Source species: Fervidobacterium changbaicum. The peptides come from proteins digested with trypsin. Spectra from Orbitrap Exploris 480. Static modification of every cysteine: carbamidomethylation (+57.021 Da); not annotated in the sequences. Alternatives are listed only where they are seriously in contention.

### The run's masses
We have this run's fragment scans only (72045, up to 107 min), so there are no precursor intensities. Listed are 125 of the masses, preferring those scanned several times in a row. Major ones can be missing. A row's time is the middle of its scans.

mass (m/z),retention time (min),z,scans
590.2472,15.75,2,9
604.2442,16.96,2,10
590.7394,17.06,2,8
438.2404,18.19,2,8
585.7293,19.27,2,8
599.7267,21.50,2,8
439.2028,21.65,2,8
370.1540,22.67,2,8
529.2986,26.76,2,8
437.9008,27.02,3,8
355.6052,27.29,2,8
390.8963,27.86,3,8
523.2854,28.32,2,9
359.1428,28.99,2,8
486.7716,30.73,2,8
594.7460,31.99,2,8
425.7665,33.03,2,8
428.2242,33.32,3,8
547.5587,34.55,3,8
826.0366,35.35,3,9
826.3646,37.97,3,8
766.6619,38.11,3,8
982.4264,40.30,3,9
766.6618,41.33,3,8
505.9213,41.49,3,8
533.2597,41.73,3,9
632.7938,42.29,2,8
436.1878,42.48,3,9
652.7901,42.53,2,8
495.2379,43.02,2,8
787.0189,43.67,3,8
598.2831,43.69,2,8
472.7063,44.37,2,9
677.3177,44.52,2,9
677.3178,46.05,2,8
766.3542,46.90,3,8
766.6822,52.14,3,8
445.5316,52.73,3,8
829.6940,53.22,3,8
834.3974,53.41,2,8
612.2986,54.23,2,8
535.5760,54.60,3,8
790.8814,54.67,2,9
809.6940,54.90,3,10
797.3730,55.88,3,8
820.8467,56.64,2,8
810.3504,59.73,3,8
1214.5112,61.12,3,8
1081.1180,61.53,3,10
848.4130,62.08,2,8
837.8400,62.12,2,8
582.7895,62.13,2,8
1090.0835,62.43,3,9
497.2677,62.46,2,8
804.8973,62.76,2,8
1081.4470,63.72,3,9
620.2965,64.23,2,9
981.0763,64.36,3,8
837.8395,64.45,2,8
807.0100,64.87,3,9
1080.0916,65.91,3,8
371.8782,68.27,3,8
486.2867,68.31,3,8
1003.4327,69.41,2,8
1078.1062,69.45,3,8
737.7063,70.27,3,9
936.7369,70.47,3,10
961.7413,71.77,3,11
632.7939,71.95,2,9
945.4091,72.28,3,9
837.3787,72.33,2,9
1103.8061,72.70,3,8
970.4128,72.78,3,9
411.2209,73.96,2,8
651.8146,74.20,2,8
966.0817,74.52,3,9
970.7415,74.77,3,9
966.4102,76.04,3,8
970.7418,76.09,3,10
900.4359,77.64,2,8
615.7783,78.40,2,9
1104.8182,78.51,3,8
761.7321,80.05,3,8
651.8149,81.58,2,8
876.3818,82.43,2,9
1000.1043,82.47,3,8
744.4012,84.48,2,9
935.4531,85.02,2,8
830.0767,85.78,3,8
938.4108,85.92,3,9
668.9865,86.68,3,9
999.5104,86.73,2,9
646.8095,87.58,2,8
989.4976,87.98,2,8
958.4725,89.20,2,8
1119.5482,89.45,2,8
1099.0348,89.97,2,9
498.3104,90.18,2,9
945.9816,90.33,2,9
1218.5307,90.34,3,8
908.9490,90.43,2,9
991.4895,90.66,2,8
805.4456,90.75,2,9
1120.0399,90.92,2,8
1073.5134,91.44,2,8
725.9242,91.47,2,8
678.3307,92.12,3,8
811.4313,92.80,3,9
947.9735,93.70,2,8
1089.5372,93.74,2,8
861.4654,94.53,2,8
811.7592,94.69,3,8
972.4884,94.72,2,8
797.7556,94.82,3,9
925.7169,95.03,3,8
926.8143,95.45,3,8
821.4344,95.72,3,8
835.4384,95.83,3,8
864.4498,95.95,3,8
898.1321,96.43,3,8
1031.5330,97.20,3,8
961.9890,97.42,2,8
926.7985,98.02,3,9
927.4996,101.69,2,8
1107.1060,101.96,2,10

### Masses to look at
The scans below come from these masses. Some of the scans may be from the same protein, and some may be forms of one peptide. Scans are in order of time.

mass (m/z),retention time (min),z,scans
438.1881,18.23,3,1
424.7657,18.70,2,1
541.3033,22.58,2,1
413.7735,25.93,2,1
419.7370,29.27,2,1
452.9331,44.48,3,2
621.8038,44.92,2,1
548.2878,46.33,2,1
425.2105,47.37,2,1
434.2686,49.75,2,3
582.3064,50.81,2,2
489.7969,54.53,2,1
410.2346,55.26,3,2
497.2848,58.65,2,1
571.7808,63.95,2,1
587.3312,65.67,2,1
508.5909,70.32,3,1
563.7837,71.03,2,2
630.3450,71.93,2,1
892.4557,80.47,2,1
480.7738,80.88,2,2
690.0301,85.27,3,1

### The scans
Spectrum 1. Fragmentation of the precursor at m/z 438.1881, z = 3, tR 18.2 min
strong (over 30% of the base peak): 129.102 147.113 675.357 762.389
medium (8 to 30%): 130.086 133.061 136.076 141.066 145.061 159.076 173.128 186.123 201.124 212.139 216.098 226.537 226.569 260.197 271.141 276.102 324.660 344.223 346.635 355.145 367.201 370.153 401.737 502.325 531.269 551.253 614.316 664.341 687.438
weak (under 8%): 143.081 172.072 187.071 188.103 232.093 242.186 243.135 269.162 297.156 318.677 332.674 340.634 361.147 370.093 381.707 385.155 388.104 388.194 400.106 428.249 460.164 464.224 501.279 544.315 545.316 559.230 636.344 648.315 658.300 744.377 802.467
ID: no confident match

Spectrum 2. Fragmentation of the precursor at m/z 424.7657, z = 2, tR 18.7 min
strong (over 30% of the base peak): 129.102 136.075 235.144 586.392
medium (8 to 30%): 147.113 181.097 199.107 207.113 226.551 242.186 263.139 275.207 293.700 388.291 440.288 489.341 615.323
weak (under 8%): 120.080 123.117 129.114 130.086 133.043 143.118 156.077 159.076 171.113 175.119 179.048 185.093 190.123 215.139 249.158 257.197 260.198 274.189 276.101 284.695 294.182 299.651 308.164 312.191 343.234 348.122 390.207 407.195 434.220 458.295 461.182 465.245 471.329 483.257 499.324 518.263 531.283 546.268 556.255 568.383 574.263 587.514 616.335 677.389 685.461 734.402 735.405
ID: YVPTIKK
Confidence: 0.98
Alternatives: none close
Ions assigned: 147.11 (y1), 275.21 (y2), 388.29 (y3), 489.34 (y4), 586.39 (y5), 293.70 (y5++), 685.46 (y6), 343.23 (y6++), 263.14 (b2), 129.10 (y1-H2O), 130.09 (y1-NH3), 257.20 (y2-H2O), 471.33 (y4-H2O), 568.38 (y5-H2O), 284.70 (y5-H2O++), 235.14 (a2), 171.11 (PT-CO internal), 181.10 (PT-H2O internal), 199.11 (PT internal), 215.14 (TI internal), 242.19 (IK internal), 294.18 (PTI-H2O internal), 312.19 (PTI internal), 440.29 (PTIK internal), 136.08 (immonium Y)

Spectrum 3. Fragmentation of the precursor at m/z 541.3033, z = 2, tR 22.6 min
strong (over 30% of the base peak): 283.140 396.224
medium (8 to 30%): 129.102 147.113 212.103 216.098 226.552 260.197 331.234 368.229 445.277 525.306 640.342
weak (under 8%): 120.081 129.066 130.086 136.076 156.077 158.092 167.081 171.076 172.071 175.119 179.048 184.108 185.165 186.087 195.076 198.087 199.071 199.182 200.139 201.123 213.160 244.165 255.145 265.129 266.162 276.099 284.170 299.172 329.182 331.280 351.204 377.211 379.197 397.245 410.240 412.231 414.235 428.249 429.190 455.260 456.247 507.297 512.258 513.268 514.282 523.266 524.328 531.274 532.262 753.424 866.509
ID: TNLLVEQHK
Confidence: 0.99
Alternatives: none close
Ions assigned: 147.11 (y1), 284.17 (y2), 412.23 (y3), 640.34 (y5), 753.42 (y6), 377.21 (y6++), 866.51 (y7), 216.10 (b2), 329.18 (b3), 129.10 (y1-H2O), 130.09 (y1-NH3), 266.16 (y2-H2O), 523.27 (y4-H2O), 198.09 (b2-H2O), 199.07 (b2-NH3)

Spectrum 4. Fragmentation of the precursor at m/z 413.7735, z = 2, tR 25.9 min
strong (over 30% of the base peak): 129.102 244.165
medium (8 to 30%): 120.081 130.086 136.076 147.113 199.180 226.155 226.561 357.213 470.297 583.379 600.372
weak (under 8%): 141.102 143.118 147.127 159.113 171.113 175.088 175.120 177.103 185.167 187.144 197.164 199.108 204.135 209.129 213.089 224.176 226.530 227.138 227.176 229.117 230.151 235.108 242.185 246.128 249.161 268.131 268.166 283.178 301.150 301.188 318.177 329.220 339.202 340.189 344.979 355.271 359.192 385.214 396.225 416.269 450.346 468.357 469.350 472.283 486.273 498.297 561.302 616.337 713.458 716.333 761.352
ID: ILKLDPK
Confidence: 0.99
Alternatives: none close
Ions assigned: 147.11 (y1), 244.17 (y2), 359.19 (y3), 472.28 (y4), 600.37 (y5), 713.46 (y6), 227.18 (b2), 355.27 (b3), 468.36 (b4), 583.38 (b5), 129.10 (y1-H2O), 130.09 (y1-NH3), 226.16 (y2-H2O), 227.14 (y2-NH3), 450.35 (b4-H2O), 199.18 (a2), 213.09 (DP internal), 229.12 (LD internal), 242.19 (LK internal), 357.21 (KLD internal), 470.30 (LKLD internal)

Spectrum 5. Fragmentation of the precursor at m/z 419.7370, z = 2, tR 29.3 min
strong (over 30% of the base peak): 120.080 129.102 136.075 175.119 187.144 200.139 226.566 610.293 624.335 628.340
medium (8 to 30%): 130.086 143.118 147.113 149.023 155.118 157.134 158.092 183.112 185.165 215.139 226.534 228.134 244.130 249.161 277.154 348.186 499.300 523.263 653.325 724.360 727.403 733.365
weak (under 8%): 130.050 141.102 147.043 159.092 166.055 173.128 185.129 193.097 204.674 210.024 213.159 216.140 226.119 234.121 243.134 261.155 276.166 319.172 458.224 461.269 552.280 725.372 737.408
ID: TLYLSNK
Confidence: 0.99
Alternatives: none close
Ions assigned: 147.11 (y1), 261.16 (y2), 348.19 (y3), 461.27 (y4), 624.34 (y5), 737.41 (y6), 215.14 (b2), 129.10 (y1-H2O), 130.09 (y1-NH3), 244.13 (y2-NH3), 187.14 (a2), 136.08 (immonium Y)

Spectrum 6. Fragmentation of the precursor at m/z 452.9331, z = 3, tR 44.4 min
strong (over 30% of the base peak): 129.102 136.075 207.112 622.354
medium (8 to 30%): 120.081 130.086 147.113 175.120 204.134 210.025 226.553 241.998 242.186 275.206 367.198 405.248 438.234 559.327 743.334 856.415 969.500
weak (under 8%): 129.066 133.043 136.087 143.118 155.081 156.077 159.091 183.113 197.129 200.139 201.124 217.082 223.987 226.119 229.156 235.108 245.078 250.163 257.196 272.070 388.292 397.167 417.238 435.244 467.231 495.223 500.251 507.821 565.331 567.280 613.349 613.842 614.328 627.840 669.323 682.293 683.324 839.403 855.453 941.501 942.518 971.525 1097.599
ID: INDRLDEILKK
Confidence: 0.99
Alternatives: none close
Ions assigned: 147.11 (y1), 275.21 (y2), 388.29 (y3), 507.82 (y8++), 565.33 (y9++), 622.35 (y10++), 856.42 (b7), 969.50 (b8), 129.10 (y1-H2O), 130.09 (y1-NH3), 257.20 (y2-H2O), 613.35 (y10-H2O++), 613.84 (y10-NH3++), 200.14 (a2), 941.50 (a8)
Probable co-eluting peptide: KLYPGLDEAYGK (3+), giving 204.13 (y2), 242.19 (b2), 367.20 (y3), 405.25 (b3), 438.23 (y4), 559.33 (b5), 567.28 (y5)

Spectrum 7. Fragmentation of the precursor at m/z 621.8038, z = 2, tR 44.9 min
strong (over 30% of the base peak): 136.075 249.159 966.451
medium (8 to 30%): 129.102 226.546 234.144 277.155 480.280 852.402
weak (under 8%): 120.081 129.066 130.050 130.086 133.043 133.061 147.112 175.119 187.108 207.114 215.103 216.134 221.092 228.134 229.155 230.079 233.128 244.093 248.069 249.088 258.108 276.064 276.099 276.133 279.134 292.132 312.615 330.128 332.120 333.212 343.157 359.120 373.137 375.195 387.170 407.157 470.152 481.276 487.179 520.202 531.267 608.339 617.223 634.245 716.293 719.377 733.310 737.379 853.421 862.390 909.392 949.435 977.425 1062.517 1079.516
ID: YLNDEQFVSK
Confidence: 0.99
Alternatives: none close
Ions assigned: 147.11 (y1), 234.14 (y2), 333.21 (y3), 480.28 (y4), 608.34 (y5), 737.38 (y6), 852.40 (y7), 966.45 (y8), 277.16 (b2), 129.10 (y1-H2O), 130.09 (y1-NH3), 216.13 (y2-H2O), 719.38 (y6-H2O), 1062.52 (y9-NH3), 531.27 (y9-H2O++), 249.16 (a2), 187.11 (VS internal), 228.13 (LN internal), 230.08 (ND internal), 258.11 (EQ internal), 276.13 (QF internal), 359.12 (NDE internal), 373.14 (DEQ internal), 487.18 (NDEQ internal), 520.20 (DEQF internal), 120.08 (immonium F), 136.08 (immonium Y)

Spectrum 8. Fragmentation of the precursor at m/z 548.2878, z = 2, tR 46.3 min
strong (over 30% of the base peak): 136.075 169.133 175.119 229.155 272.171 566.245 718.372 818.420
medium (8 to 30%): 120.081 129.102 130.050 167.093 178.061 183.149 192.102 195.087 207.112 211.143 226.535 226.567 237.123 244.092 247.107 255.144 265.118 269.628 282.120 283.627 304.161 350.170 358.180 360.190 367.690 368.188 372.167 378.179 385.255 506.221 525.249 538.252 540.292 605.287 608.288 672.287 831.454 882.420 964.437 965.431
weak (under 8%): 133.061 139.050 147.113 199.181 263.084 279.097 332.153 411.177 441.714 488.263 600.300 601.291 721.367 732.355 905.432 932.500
ID: YTIIVSDER
Confidence: 0.99
Alternatives: none close
Ions assigned: 175.12 (y1), 304.16 (y2), 506.22 (y4), 605.29 (y5), 718.37 (y6), 831.45 (y7), 932.50 (y8), 265.12 (b2), 247.11 (b2-H2O), 360.19 (b3-H2O), 237.12 (a2), 136.08 (immonium Y)
Probable co-eluting peptide: GHSFHPVPIM[+15.9949]FCAK (3+), giving 147.11 (y1), 195.09 (b2), 282.12 (b3), 378.18 (y3), 525.25 (y4), 566.25 (b5), 672.29 (y5), 882.42 (y7)

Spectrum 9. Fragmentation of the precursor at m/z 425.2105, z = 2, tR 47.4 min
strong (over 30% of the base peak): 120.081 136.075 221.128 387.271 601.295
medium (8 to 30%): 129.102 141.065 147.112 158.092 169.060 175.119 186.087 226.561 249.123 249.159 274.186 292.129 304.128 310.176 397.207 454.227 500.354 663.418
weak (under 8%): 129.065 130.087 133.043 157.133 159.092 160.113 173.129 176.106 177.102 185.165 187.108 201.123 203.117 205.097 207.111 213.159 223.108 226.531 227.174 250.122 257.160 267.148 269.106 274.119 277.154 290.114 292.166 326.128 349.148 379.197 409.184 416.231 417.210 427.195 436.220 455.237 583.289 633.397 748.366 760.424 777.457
ID: TFFGSYK
Confidence: 0.99
Alternatives: none close
Ions assigned: 147.11 (y1), 310.18 (y2), 397.21 (y3), 454.23 (y4), 601.30 (y5), 748.37 (y6), 249.12 (b2), 129.10 (y1-H2O), 130.09 (y1-NH3), 292.17 (y2-H2O), 379.20 (y3-H2O), 436.22 (y4-H2O), 583.29 (y5-H2O), 221.13 (a2), 177.10 (FG-CO internal), 205.10 (FG internal), 274.12 (FGS-H2O internal), 292.13 (FGS internal), 120.08 (immonium F), 136.08 (immonium Y)

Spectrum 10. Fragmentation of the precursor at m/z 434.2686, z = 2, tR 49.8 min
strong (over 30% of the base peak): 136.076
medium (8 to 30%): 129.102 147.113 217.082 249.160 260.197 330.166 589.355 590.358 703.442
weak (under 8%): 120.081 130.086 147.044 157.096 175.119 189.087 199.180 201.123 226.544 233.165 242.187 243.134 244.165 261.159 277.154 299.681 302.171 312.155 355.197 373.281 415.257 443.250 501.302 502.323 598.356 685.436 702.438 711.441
ID: GVLPGISPK
Confidence: 0.80
Alternatives: none close
Ions assigned: 147.11 (y1), 244.17 (y2), 501.30 (y5), 598.36 (y6), 299.68 (y6++), 711.44 (y7), 157.10 (b2), 130.09 (y1-NH3), 129.10 (a2), 242.19 (a3)

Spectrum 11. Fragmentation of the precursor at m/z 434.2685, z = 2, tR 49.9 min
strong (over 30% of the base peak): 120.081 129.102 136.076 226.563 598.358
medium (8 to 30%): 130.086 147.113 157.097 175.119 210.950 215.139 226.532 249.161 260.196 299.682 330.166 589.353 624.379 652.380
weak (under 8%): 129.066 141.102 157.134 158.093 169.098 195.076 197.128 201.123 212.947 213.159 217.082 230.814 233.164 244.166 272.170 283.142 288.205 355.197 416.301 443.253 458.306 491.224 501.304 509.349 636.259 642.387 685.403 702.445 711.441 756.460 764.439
ID: GVLPGISPK
Confidence: 0.98
Alternatives: none close
Ions assigned: 147.11 (y1), 244.17 (y2), 501.30 (y5), 598.36 (y6), 299.68 (y6++), 711.44 (y7), 157.10 (b2), 624.38 (b7), 130.09 (y1-NH3), 129.10 (a2), 355.20 (PGIS internal)

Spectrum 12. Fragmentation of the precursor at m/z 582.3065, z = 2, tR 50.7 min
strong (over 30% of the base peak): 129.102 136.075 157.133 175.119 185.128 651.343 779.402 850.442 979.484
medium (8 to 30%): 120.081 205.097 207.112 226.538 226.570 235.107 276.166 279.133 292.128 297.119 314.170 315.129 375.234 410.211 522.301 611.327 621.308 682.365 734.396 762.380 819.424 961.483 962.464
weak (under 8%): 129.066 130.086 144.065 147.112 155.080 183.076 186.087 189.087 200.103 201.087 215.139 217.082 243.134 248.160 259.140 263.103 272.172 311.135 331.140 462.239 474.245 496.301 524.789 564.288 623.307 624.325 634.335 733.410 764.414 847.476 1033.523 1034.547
ID: ALEAQEFVTR
Confidence: 0.99
Alternatives: none close
Ions assigned: 175.12 (y1), 276.17 (y2), 375.23 (y3), 522.30 (y4), 651.34 (y5), 779.40 (y6), 850.44 (y7), 979.48 (y8), 185.13 (b2), 314.17 (b3), 259.14 (y2-NH3), 762.38 (y6-NH3), 962.46 (y8-NH3), 157.13 (a2), 183.08 (EA-H2O internal), 200.10 (AQ internal), 201.09 (EA internal), 215.14 (LE-CO internal), 243.13 (LE internal), 120.08 (immonium F)
Probable co-eluting peptide: EGQLIFGGNAR (2+), giving 315.13 (b3), 621.31 (y6), 734.40 (y7), 847.48 (y8)

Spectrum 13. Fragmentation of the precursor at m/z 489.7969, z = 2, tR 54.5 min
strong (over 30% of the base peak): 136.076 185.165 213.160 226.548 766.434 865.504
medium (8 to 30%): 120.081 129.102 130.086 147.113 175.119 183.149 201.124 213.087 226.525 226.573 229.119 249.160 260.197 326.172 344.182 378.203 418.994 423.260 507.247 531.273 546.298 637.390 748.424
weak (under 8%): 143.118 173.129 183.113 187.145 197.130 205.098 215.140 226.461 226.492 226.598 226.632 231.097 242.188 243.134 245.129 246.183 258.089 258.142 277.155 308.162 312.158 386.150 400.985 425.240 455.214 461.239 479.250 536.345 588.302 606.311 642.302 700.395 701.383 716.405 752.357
ID: IVETLYIK
Confidence: 0.99
Alternatives: none close
Ions assigned: 147.11 (y1), 260.20 (y2), 423.26 (y3), 536.35 (y4), 637.39 (y5), 766.43 (y6), 865.50 (y7), 213.16 (b2), 129.10 (y1-H2O), 130.09 (y1-NH3), 242.19 (y2-H2O), 748.42 (y6-H2O), 425.24 (b4-H2O), 701.38 (b6-H2O), 185.17 (a2), 187.15 (TL-CO internal), 197.13 (TL-H2O internal), 201.12 (VE-CO internal), 213.09 (ET-H2O internal), 215.14 (TL internal), 229.12 (VE internal), 231.10 (ET internal), 249.16 (LY-CO internal), 277.16 (LY internal), 326.17 (ETL-H2O internal), 344.18 (ETL internal), 378.20 (TLY internal), 507.25 (ETLY internal), 136.08 (immonium Y)

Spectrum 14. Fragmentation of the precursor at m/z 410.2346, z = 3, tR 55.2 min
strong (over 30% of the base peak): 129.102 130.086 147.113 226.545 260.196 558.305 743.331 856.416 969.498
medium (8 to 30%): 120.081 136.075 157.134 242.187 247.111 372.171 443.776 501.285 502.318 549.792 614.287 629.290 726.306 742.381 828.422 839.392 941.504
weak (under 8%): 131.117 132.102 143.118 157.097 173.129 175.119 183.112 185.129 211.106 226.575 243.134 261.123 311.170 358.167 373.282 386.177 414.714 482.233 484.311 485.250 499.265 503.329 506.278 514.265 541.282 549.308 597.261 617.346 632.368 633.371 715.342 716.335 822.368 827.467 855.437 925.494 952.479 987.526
Compared with scan 6, the neutral mass is about 128.10 Da lighter. Recurring here: that scan's b7, b8 and y1. Moved by the same mass, divided by the ion's charge: scan 6's y3 to 260.20 (y2 here), y8++ to 443.78 (y7++ here), y9++ to 501.29 (y8++ here), y10++ to 558.31 (y9++ here).
ID: INDRLDEILK
Confidence: 0.99
Alternatives: none close
Ions assigned: 147.11 (y1), 260.20 (y2), 373.28 (y3), 502.32 (y4), 617.35 (y5), 443.78 (y7++), 501.29 (y8++), 558.31 (y9++), 499.27 (b4), 856.42 (b7), 969.50 (b8), 485.25 (b8++), 129.10 (y1-H2O), 130.09 (y1-NH3), 242.19 (y2-H2O), 484.31 (y4-H2O), 549.31 (y9-H2O++), 549.79 (y9-NH3++), 211.11 (b2-NH3), 482.23 (b4-NH3), 839.39 (b7-NH3), 952.48 (b8-NH3), 828.42 (a7), 941.50 (a8), 243.13 (EI internal), 386.18 (NDR internal), 514.27 (RLDE internal)

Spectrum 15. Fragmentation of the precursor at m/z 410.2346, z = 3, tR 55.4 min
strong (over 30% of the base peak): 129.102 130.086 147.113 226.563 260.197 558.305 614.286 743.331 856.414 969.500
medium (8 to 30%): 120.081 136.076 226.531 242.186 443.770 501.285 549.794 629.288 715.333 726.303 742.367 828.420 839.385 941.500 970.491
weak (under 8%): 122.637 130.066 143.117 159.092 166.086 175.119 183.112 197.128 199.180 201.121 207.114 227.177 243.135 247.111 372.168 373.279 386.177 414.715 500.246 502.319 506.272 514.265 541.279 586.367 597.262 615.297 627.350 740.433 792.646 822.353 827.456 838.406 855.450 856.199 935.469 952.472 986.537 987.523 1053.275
Same precursor as scan 14 and at about the same time. Recurring here: scan 14's b8, y1, y2, y3, y4, y7++, y8++ and y9++.
ID: INDRLDEILK
Confidence: 0.98
Alternatives: none close
Ions assigned: 147.11 (y1), 260.20 (y2), 373.28 (y3), 502.32 (y4), 443.77 (y7++), 501.29 (y8++), 558.31 (y9++), 856.41 (b7), 969.50 (b8), 129.10 (y1-H2O), 130.09 (y1-NH3), 242.19 (y2-H2O), 549.79 (y9-NH3++), 838.41 (b7-H2O), 839.39 (b7-NH3), 952.47 (b8-NH3), 828.42 (a7), 941.50 (a8), 199.18 (IL-CO internal), 227.18 (IL internal), 243.14 (EI internal), 386.18 (NDR internal), 500.25 (DRLD internal)

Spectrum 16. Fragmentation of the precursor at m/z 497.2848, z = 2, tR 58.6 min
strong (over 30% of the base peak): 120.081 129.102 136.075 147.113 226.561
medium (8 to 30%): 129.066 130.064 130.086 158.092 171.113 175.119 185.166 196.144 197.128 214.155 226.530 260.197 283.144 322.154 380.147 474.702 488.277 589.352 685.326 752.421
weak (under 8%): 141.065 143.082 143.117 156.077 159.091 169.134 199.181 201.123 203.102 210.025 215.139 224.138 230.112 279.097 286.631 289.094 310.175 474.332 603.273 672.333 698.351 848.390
ID: QIYDTILK
Confidence: 0.95
Alternatives: none close
Ions assigned: 147.11 (y1), 260.20 (y2), 474.33 (y4), 589.35 (y5), 752.42 (y6), 129.10 (y1-H2O), 130.09 (y1-NH3), 224.14 (b2-H2O), 603.27 (b5-H2O), 214.16 (a2), 488.28 (p-H2O++), 380.15 (YDT internal), 136.08 (immonium Y)

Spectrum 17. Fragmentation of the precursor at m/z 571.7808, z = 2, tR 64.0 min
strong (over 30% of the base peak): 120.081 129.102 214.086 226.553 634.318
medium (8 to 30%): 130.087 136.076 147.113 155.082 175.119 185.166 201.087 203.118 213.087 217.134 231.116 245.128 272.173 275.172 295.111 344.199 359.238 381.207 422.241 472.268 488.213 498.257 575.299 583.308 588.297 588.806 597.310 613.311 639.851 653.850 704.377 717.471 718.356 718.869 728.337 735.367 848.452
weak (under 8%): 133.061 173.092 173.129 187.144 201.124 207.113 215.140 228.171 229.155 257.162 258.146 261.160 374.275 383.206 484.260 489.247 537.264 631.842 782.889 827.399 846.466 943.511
ID: FM[+15.9949]LTPDFQK
Confidence: 0.99
Alternatives: none close
Ions assigned: 147.11 (y1), 275.17 (y2), 422.24 (y3), 537.26 (y4), 634.32 (y5), 735.37 (y6), 848.45 (y7), 295.11 (b2), 129.10 (y1-H2O), 130.09 (y1-NH3), 257.16 (y2-H2O), 258.15 (y2-NH3), 489.25 (y8-H2O++), 344.20 (b3-CH4SO), 488.21 (PDFQ internal), 120.08 (immonium F)

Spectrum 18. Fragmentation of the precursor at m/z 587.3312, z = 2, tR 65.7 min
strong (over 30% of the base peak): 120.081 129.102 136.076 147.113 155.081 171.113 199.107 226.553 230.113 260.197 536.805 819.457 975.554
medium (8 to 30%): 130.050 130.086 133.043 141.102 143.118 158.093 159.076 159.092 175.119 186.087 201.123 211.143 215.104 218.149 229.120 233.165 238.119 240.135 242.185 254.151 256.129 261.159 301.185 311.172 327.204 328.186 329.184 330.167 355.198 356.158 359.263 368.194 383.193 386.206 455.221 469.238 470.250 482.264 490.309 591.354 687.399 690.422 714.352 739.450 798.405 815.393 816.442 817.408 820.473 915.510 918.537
ID: TPGVEVTMVLK
Confidence: 0.99
Alternatives: none close
Ions assigned: 147.11 (y1), 260.20 (y2), 359.26 (y3), 490.31 (y4), 591.35 (y5), 690.42 (y6), 819.46 (y7), 918.54 (y8), 975.55 (y9), 536.81 (y10++), 199.11 (b2), 256.13 (b3), 355.20 (b4), 815.39 (b8), 129.10 (y1-H2O), 130.09 (y1-NH3), 242.19 (y2-H2O), 238.12 (b3-H2O), 171.11 (a2), 327.20 (a4), 254.15 (PGV internal), 328.19 (VEV internal), 330.17 (EVT internal), 383.19 (PGVE internal), 482.26 (PGVEV internal)

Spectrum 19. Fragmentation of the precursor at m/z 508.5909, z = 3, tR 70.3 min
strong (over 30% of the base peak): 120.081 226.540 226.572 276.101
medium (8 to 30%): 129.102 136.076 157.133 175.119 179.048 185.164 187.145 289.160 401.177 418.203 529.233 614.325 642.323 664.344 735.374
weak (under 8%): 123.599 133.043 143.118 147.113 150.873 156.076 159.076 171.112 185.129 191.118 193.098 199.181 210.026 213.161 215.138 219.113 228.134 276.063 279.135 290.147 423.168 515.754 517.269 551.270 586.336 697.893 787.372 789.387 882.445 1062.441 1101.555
ID: REDQLFAFVQDR
Confidence: 0.99
Alternatives: none close
Ions assigned: 175.12 (y1), 290.15 (y2), 418.20 (y3), 517.27 (y4), 664.34 (y5), 735.37 (y6), 882.45 (y7), 401.18 (b3), 529.23 (b4), 642.32 (b5), 789.39 (b6), 614.33 (a5), 120.08 (immonium F)

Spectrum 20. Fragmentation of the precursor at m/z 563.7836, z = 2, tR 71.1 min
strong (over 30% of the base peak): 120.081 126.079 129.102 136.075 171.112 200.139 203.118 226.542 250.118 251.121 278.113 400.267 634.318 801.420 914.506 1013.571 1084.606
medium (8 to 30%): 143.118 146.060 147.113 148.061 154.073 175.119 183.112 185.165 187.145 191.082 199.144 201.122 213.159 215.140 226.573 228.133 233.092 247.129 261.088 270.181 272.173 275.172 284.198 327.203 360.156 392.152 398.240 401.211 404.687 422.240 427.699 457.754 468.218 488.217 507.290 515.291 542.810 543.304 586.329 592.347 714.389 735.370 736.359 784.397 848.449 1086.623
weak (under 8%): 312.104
Relative to scan 17, this peptide measures about 15.99 Da lighter. Recurring here: that scan's y1, y2, y3, y5, y6 and y7.
ID: FMLTPDFQK
Confidence: 0.90
Alternatives: none close
Ions assigned: 147.11 (y1), 275.17 (y2), 422.24 (y3), 634.32 (y5), 735.37 (y6), 848.45 (y7), 129.10 (y1-H2O), 251.12 (a2), 120.08 (immonium F)

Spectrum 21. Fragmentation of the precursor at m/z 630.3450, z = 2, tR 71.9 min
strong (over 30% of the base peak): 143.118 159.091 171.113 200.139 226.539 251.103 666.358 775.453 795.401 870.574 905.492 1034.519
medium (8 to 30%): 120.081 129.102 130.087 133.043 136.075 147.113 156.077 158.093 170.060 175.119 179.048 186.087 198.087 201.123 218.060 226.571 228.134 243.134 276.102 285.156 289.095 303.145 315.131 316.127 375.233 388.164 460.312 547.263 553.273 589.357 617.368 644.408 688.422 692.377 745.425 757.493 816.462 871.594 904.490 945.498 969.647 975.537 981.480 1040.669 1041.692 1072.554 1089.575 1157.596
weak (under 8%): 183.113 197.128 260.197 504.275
ID: AVNAESVESLLK
Confidence: 0.99
Alternatives: none close
Ions assigned: 147.11 (y1), 260.20 (y2), 460.31 (y4), 589.36 (y5), 688.42 (y6), 775.45 (y7), 904.49 (y8), 975.54 (y9), 1089.58 (y10), 171.11 (b2), 285.16 (b3), 129.10 (y1-H2O), 130.09 (y1-NH3), 1072.55 (y10-NH3), 143.12 (a2), 315.13 (NAE internal)

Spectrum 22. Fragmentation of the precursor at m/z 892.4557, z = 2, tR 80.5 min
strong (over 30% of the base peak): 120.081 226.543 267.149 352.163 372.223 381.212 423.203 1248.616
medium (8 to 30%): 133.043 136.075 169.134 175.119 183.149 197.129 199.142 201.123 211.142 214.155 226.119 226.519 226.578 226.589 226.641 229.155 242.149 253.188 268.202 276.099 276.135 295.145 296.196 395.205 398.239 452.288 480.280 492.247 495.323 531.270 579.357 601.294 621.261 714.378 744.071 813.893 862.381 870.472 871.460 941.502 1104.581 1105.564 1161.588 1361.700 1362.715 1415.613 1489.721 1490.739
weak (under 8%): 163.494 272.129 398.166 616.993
ID: FFGAISGYAGVINDPQK
Confidence: 0.99
Alternatives: none close
Ions assigned: 372.22 (y3), 601.29 (y5), 714.38 (y6), 870.47 (y8), 941.50 (y9), 1104.58 (y10), 1161.59 (y11), 1248.62 (y12), 1361.70 (y13), 295.15 (b2), 352.16 (b3), 423.20 (b4), 267.15 (a2), 395.21 (a4), 201.12 (IS internal), 226.12 (PQ internal), 242.15 (GAI internal), 276.14 (FGA internal), 120.08 (immonium F), 136.08 (immonium Y), 1362.72 (y13 M+1)

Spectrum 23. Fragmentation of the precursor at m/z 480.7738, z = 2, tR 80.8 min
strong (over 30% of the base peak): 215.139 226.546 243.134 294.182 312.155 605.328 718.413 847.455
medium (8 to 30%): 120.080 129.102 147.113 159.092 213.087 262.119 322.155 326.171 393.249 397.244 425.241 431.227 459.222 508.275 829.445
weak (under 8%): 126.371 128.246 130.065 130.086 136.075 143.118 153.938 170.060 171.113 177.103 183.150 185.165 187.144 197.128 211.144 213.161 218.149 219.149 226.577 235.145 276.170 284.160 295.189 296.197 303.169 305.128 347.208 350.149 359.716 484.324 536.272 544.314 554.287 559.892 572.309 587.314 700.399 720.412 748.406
ID: IELPDVFK
Confidence: 0.99
Alternatives: none close
Ions assigned: 147.11 (y1), 294.18 (y2), 393.25 (y3), 508.28 (y4), 605.33 (y5), 303.17 (y5++), 718.41 (y6), 847.46 (y7), 243.13 (b2), 129.10 (y1-H2O), 130.09 (y1-NH3), 276.17 (y2-H2O), 587.31 (y5-H2O), 700.40 (y6-H2O), 829.45 (y7-H2O), 215.14 (a2), 183.15 (LP-CO internal), 211.14 (LP internal), 213.09 (PD internal), 312.16 (PDV internal), 326.17 (LPD internal), 425.24 (LPDV internal), 459.22 (PDVF internal), 120.08 (immonium F)

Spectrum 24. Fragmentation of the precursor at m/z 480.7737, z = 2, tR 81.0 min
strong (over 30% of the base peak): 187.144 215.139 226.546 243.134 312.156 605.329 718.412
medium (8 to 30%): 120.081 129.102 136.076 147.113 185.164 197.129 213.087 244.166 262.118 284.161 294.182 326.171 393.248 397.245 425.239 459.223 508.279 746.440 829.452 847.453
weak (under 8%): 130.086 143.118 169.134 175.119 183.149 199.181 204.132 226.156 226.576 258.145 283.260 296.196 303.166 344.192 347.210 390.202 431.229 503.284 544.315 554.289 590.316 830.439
The same precursor as scan 23 and at about the same time. Recurring here: that scan's y1, y2, y3, y4, y5, y5++, y6 and y7.
ID: IELPDVFK
Confidence: 0.99
Alternatives: none close
Ions assigned: 147.11 (y1), 294.18 (y2), 393.25 (y3), 508.28 (y4), 605.33 (y5), 303.17 (y5++), 718.41 (y6), 847.45 (y7), 243.13 (b2), 129.10 (y1-H2O), 130.09 (y1-NH3), 829.45 (y7-H2O), 830.44 (y7-NH3), 215.14 (a2), 213.09 (PD internal), 312.16 (PDV internal), 326.17 (LPD internal), 425.24 (LPDV internal), 459.22 (PDVF internal), 120.08 (immonium F)

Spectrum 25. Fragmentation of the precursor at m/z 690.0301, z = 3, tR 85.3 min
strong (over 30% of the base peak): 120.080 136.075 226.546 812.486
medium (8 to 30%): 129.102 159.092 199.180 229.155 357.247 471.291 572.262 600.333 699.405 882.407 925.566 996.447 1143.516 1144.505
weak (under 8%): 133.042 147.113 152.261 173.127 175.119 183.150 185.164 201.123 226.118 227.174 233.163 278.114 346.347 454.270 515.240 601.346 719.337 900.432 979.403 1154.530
ID: KEEGAFGYNFIIVENPIK
Confidence: 0.99
Alternatives: none close
Ions assigned: 147.11 (y1), 357.25 (y3), 471.29 (y4), 600.33 (y5), 699.41 (y6), 812.49 (y7), 925.57 (y8), 515.24 (b5), 719.34 (b7), 882.41 (b8), 996.45 (b9), 1143.52 (b10), 572.26 (b10++), 129.10 (y1-H2O), 454.27 (y4-NH3), 979.40 (b9-NH3), 199.18 (II-CO internal), 227.17 (II internal), 278.11 (YN internal), 120.08 (immonium F), 136.08 (immonium Y)

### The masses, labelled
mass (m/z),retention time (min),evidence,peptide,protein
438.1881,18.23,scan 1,unknown,-
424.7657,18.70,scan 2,YVPTIKK,Thiamine ABC transporter substrate-binding protein (A0ABX5QUD6)
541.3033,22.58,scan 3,TNLLVEQHK,ABC transporter permease (A0AAE5XBM2)
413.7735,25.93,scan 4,ILKLDPK,Thiamine ABC transporter substrate-binding protein (A0ABX5QUD6)
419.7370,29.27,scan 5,TLYLSNK,ABC transporter permease (A0AAE5XBM2)
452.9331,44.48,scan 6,INDRLDEILKK,Thiamine ABC transporter substrate-binding protein (A0ABX5QUD6)
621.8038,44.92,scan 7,YLNDEQFVSK,ABC transporter permease (A0AAE5XBM2)
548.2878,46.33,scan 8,YTIIVSDER,ABC transporter permease (A0AAE5XBM2)
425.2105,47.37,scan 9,TFFGSYK,ABC transporter permease (A0AAE5XBM2)
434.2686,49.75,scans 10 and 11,GVLPGISPK,ABC transporter permease (A0AAE5XBM2)
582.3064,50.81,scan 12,ALEAQEFVTR,ABC transporter permease (A0AAE5XBM2)
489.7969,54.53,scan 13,IVETLYIK,ABC transporter permease (A0AAE5XBM2)
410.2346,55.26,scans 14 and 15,INDRLDEILK,Thiamine ABC transporter substrate-binding protein (A0ABX5QUD6)
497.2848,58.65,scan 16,QIYDTILK,ABC transporter permease (A0AAE5XBM2)
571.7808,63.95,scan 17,FM[+15.9949]LTPDFQK,Thiamine ABC transporter substrate-binding protein (A0ABX5QUD6)
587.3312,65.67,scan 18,TPGVEVTMVLK,ABC transporter permease (A0AAE5XBM2)
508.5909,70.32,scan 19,REDQLFAFVQDR,ABC transporter permease (A0AAE5XBM2)
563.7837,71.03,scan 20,FMLTPDFQK,Thiamine ABC transporter substrate-binding protein (A0ABX5QUD6)
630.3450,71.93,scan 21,AVNAESVESLLK,ABC transporter permease (A0AAE5XBM2)
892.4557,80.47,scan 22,FFGAISGYAGVINDPQK,ABC transporter permease (A0AAE5XBM2)
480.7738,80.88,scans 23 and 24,IELPDVFK,Thiamine ABC transporter substrate-binding protein (A0ABX5QUD6)
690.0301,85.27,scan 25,KEEGAFGYNFIIVENPIK,ABC transporter permease (A0AAE5XBM2)

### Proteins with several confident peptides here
- Scans 2, 4, 6, 14, 15, 17, 20, 23 and 24: 6 peptides of Thiamine ABC transporter substrate-binding protein (CBS1_09250, A0ABX5QUD6). These scans cover residues 266-274 and 288-320 of its 327 residues.
- Scans 3, 5, 7, 8, 9, 11, 12, 13, 16, 18, 19, 21, 22 and 25: 14 peptides of ABC transporter permease (CBS1_08480, A0AAE5XBM2). These scans cover residues 4-11, 79-90, 214-222, 339-350, 550-584, 605-613, 641-647, 651-678 and 701-727 of its 881 residues. Scan 10 may belong here too.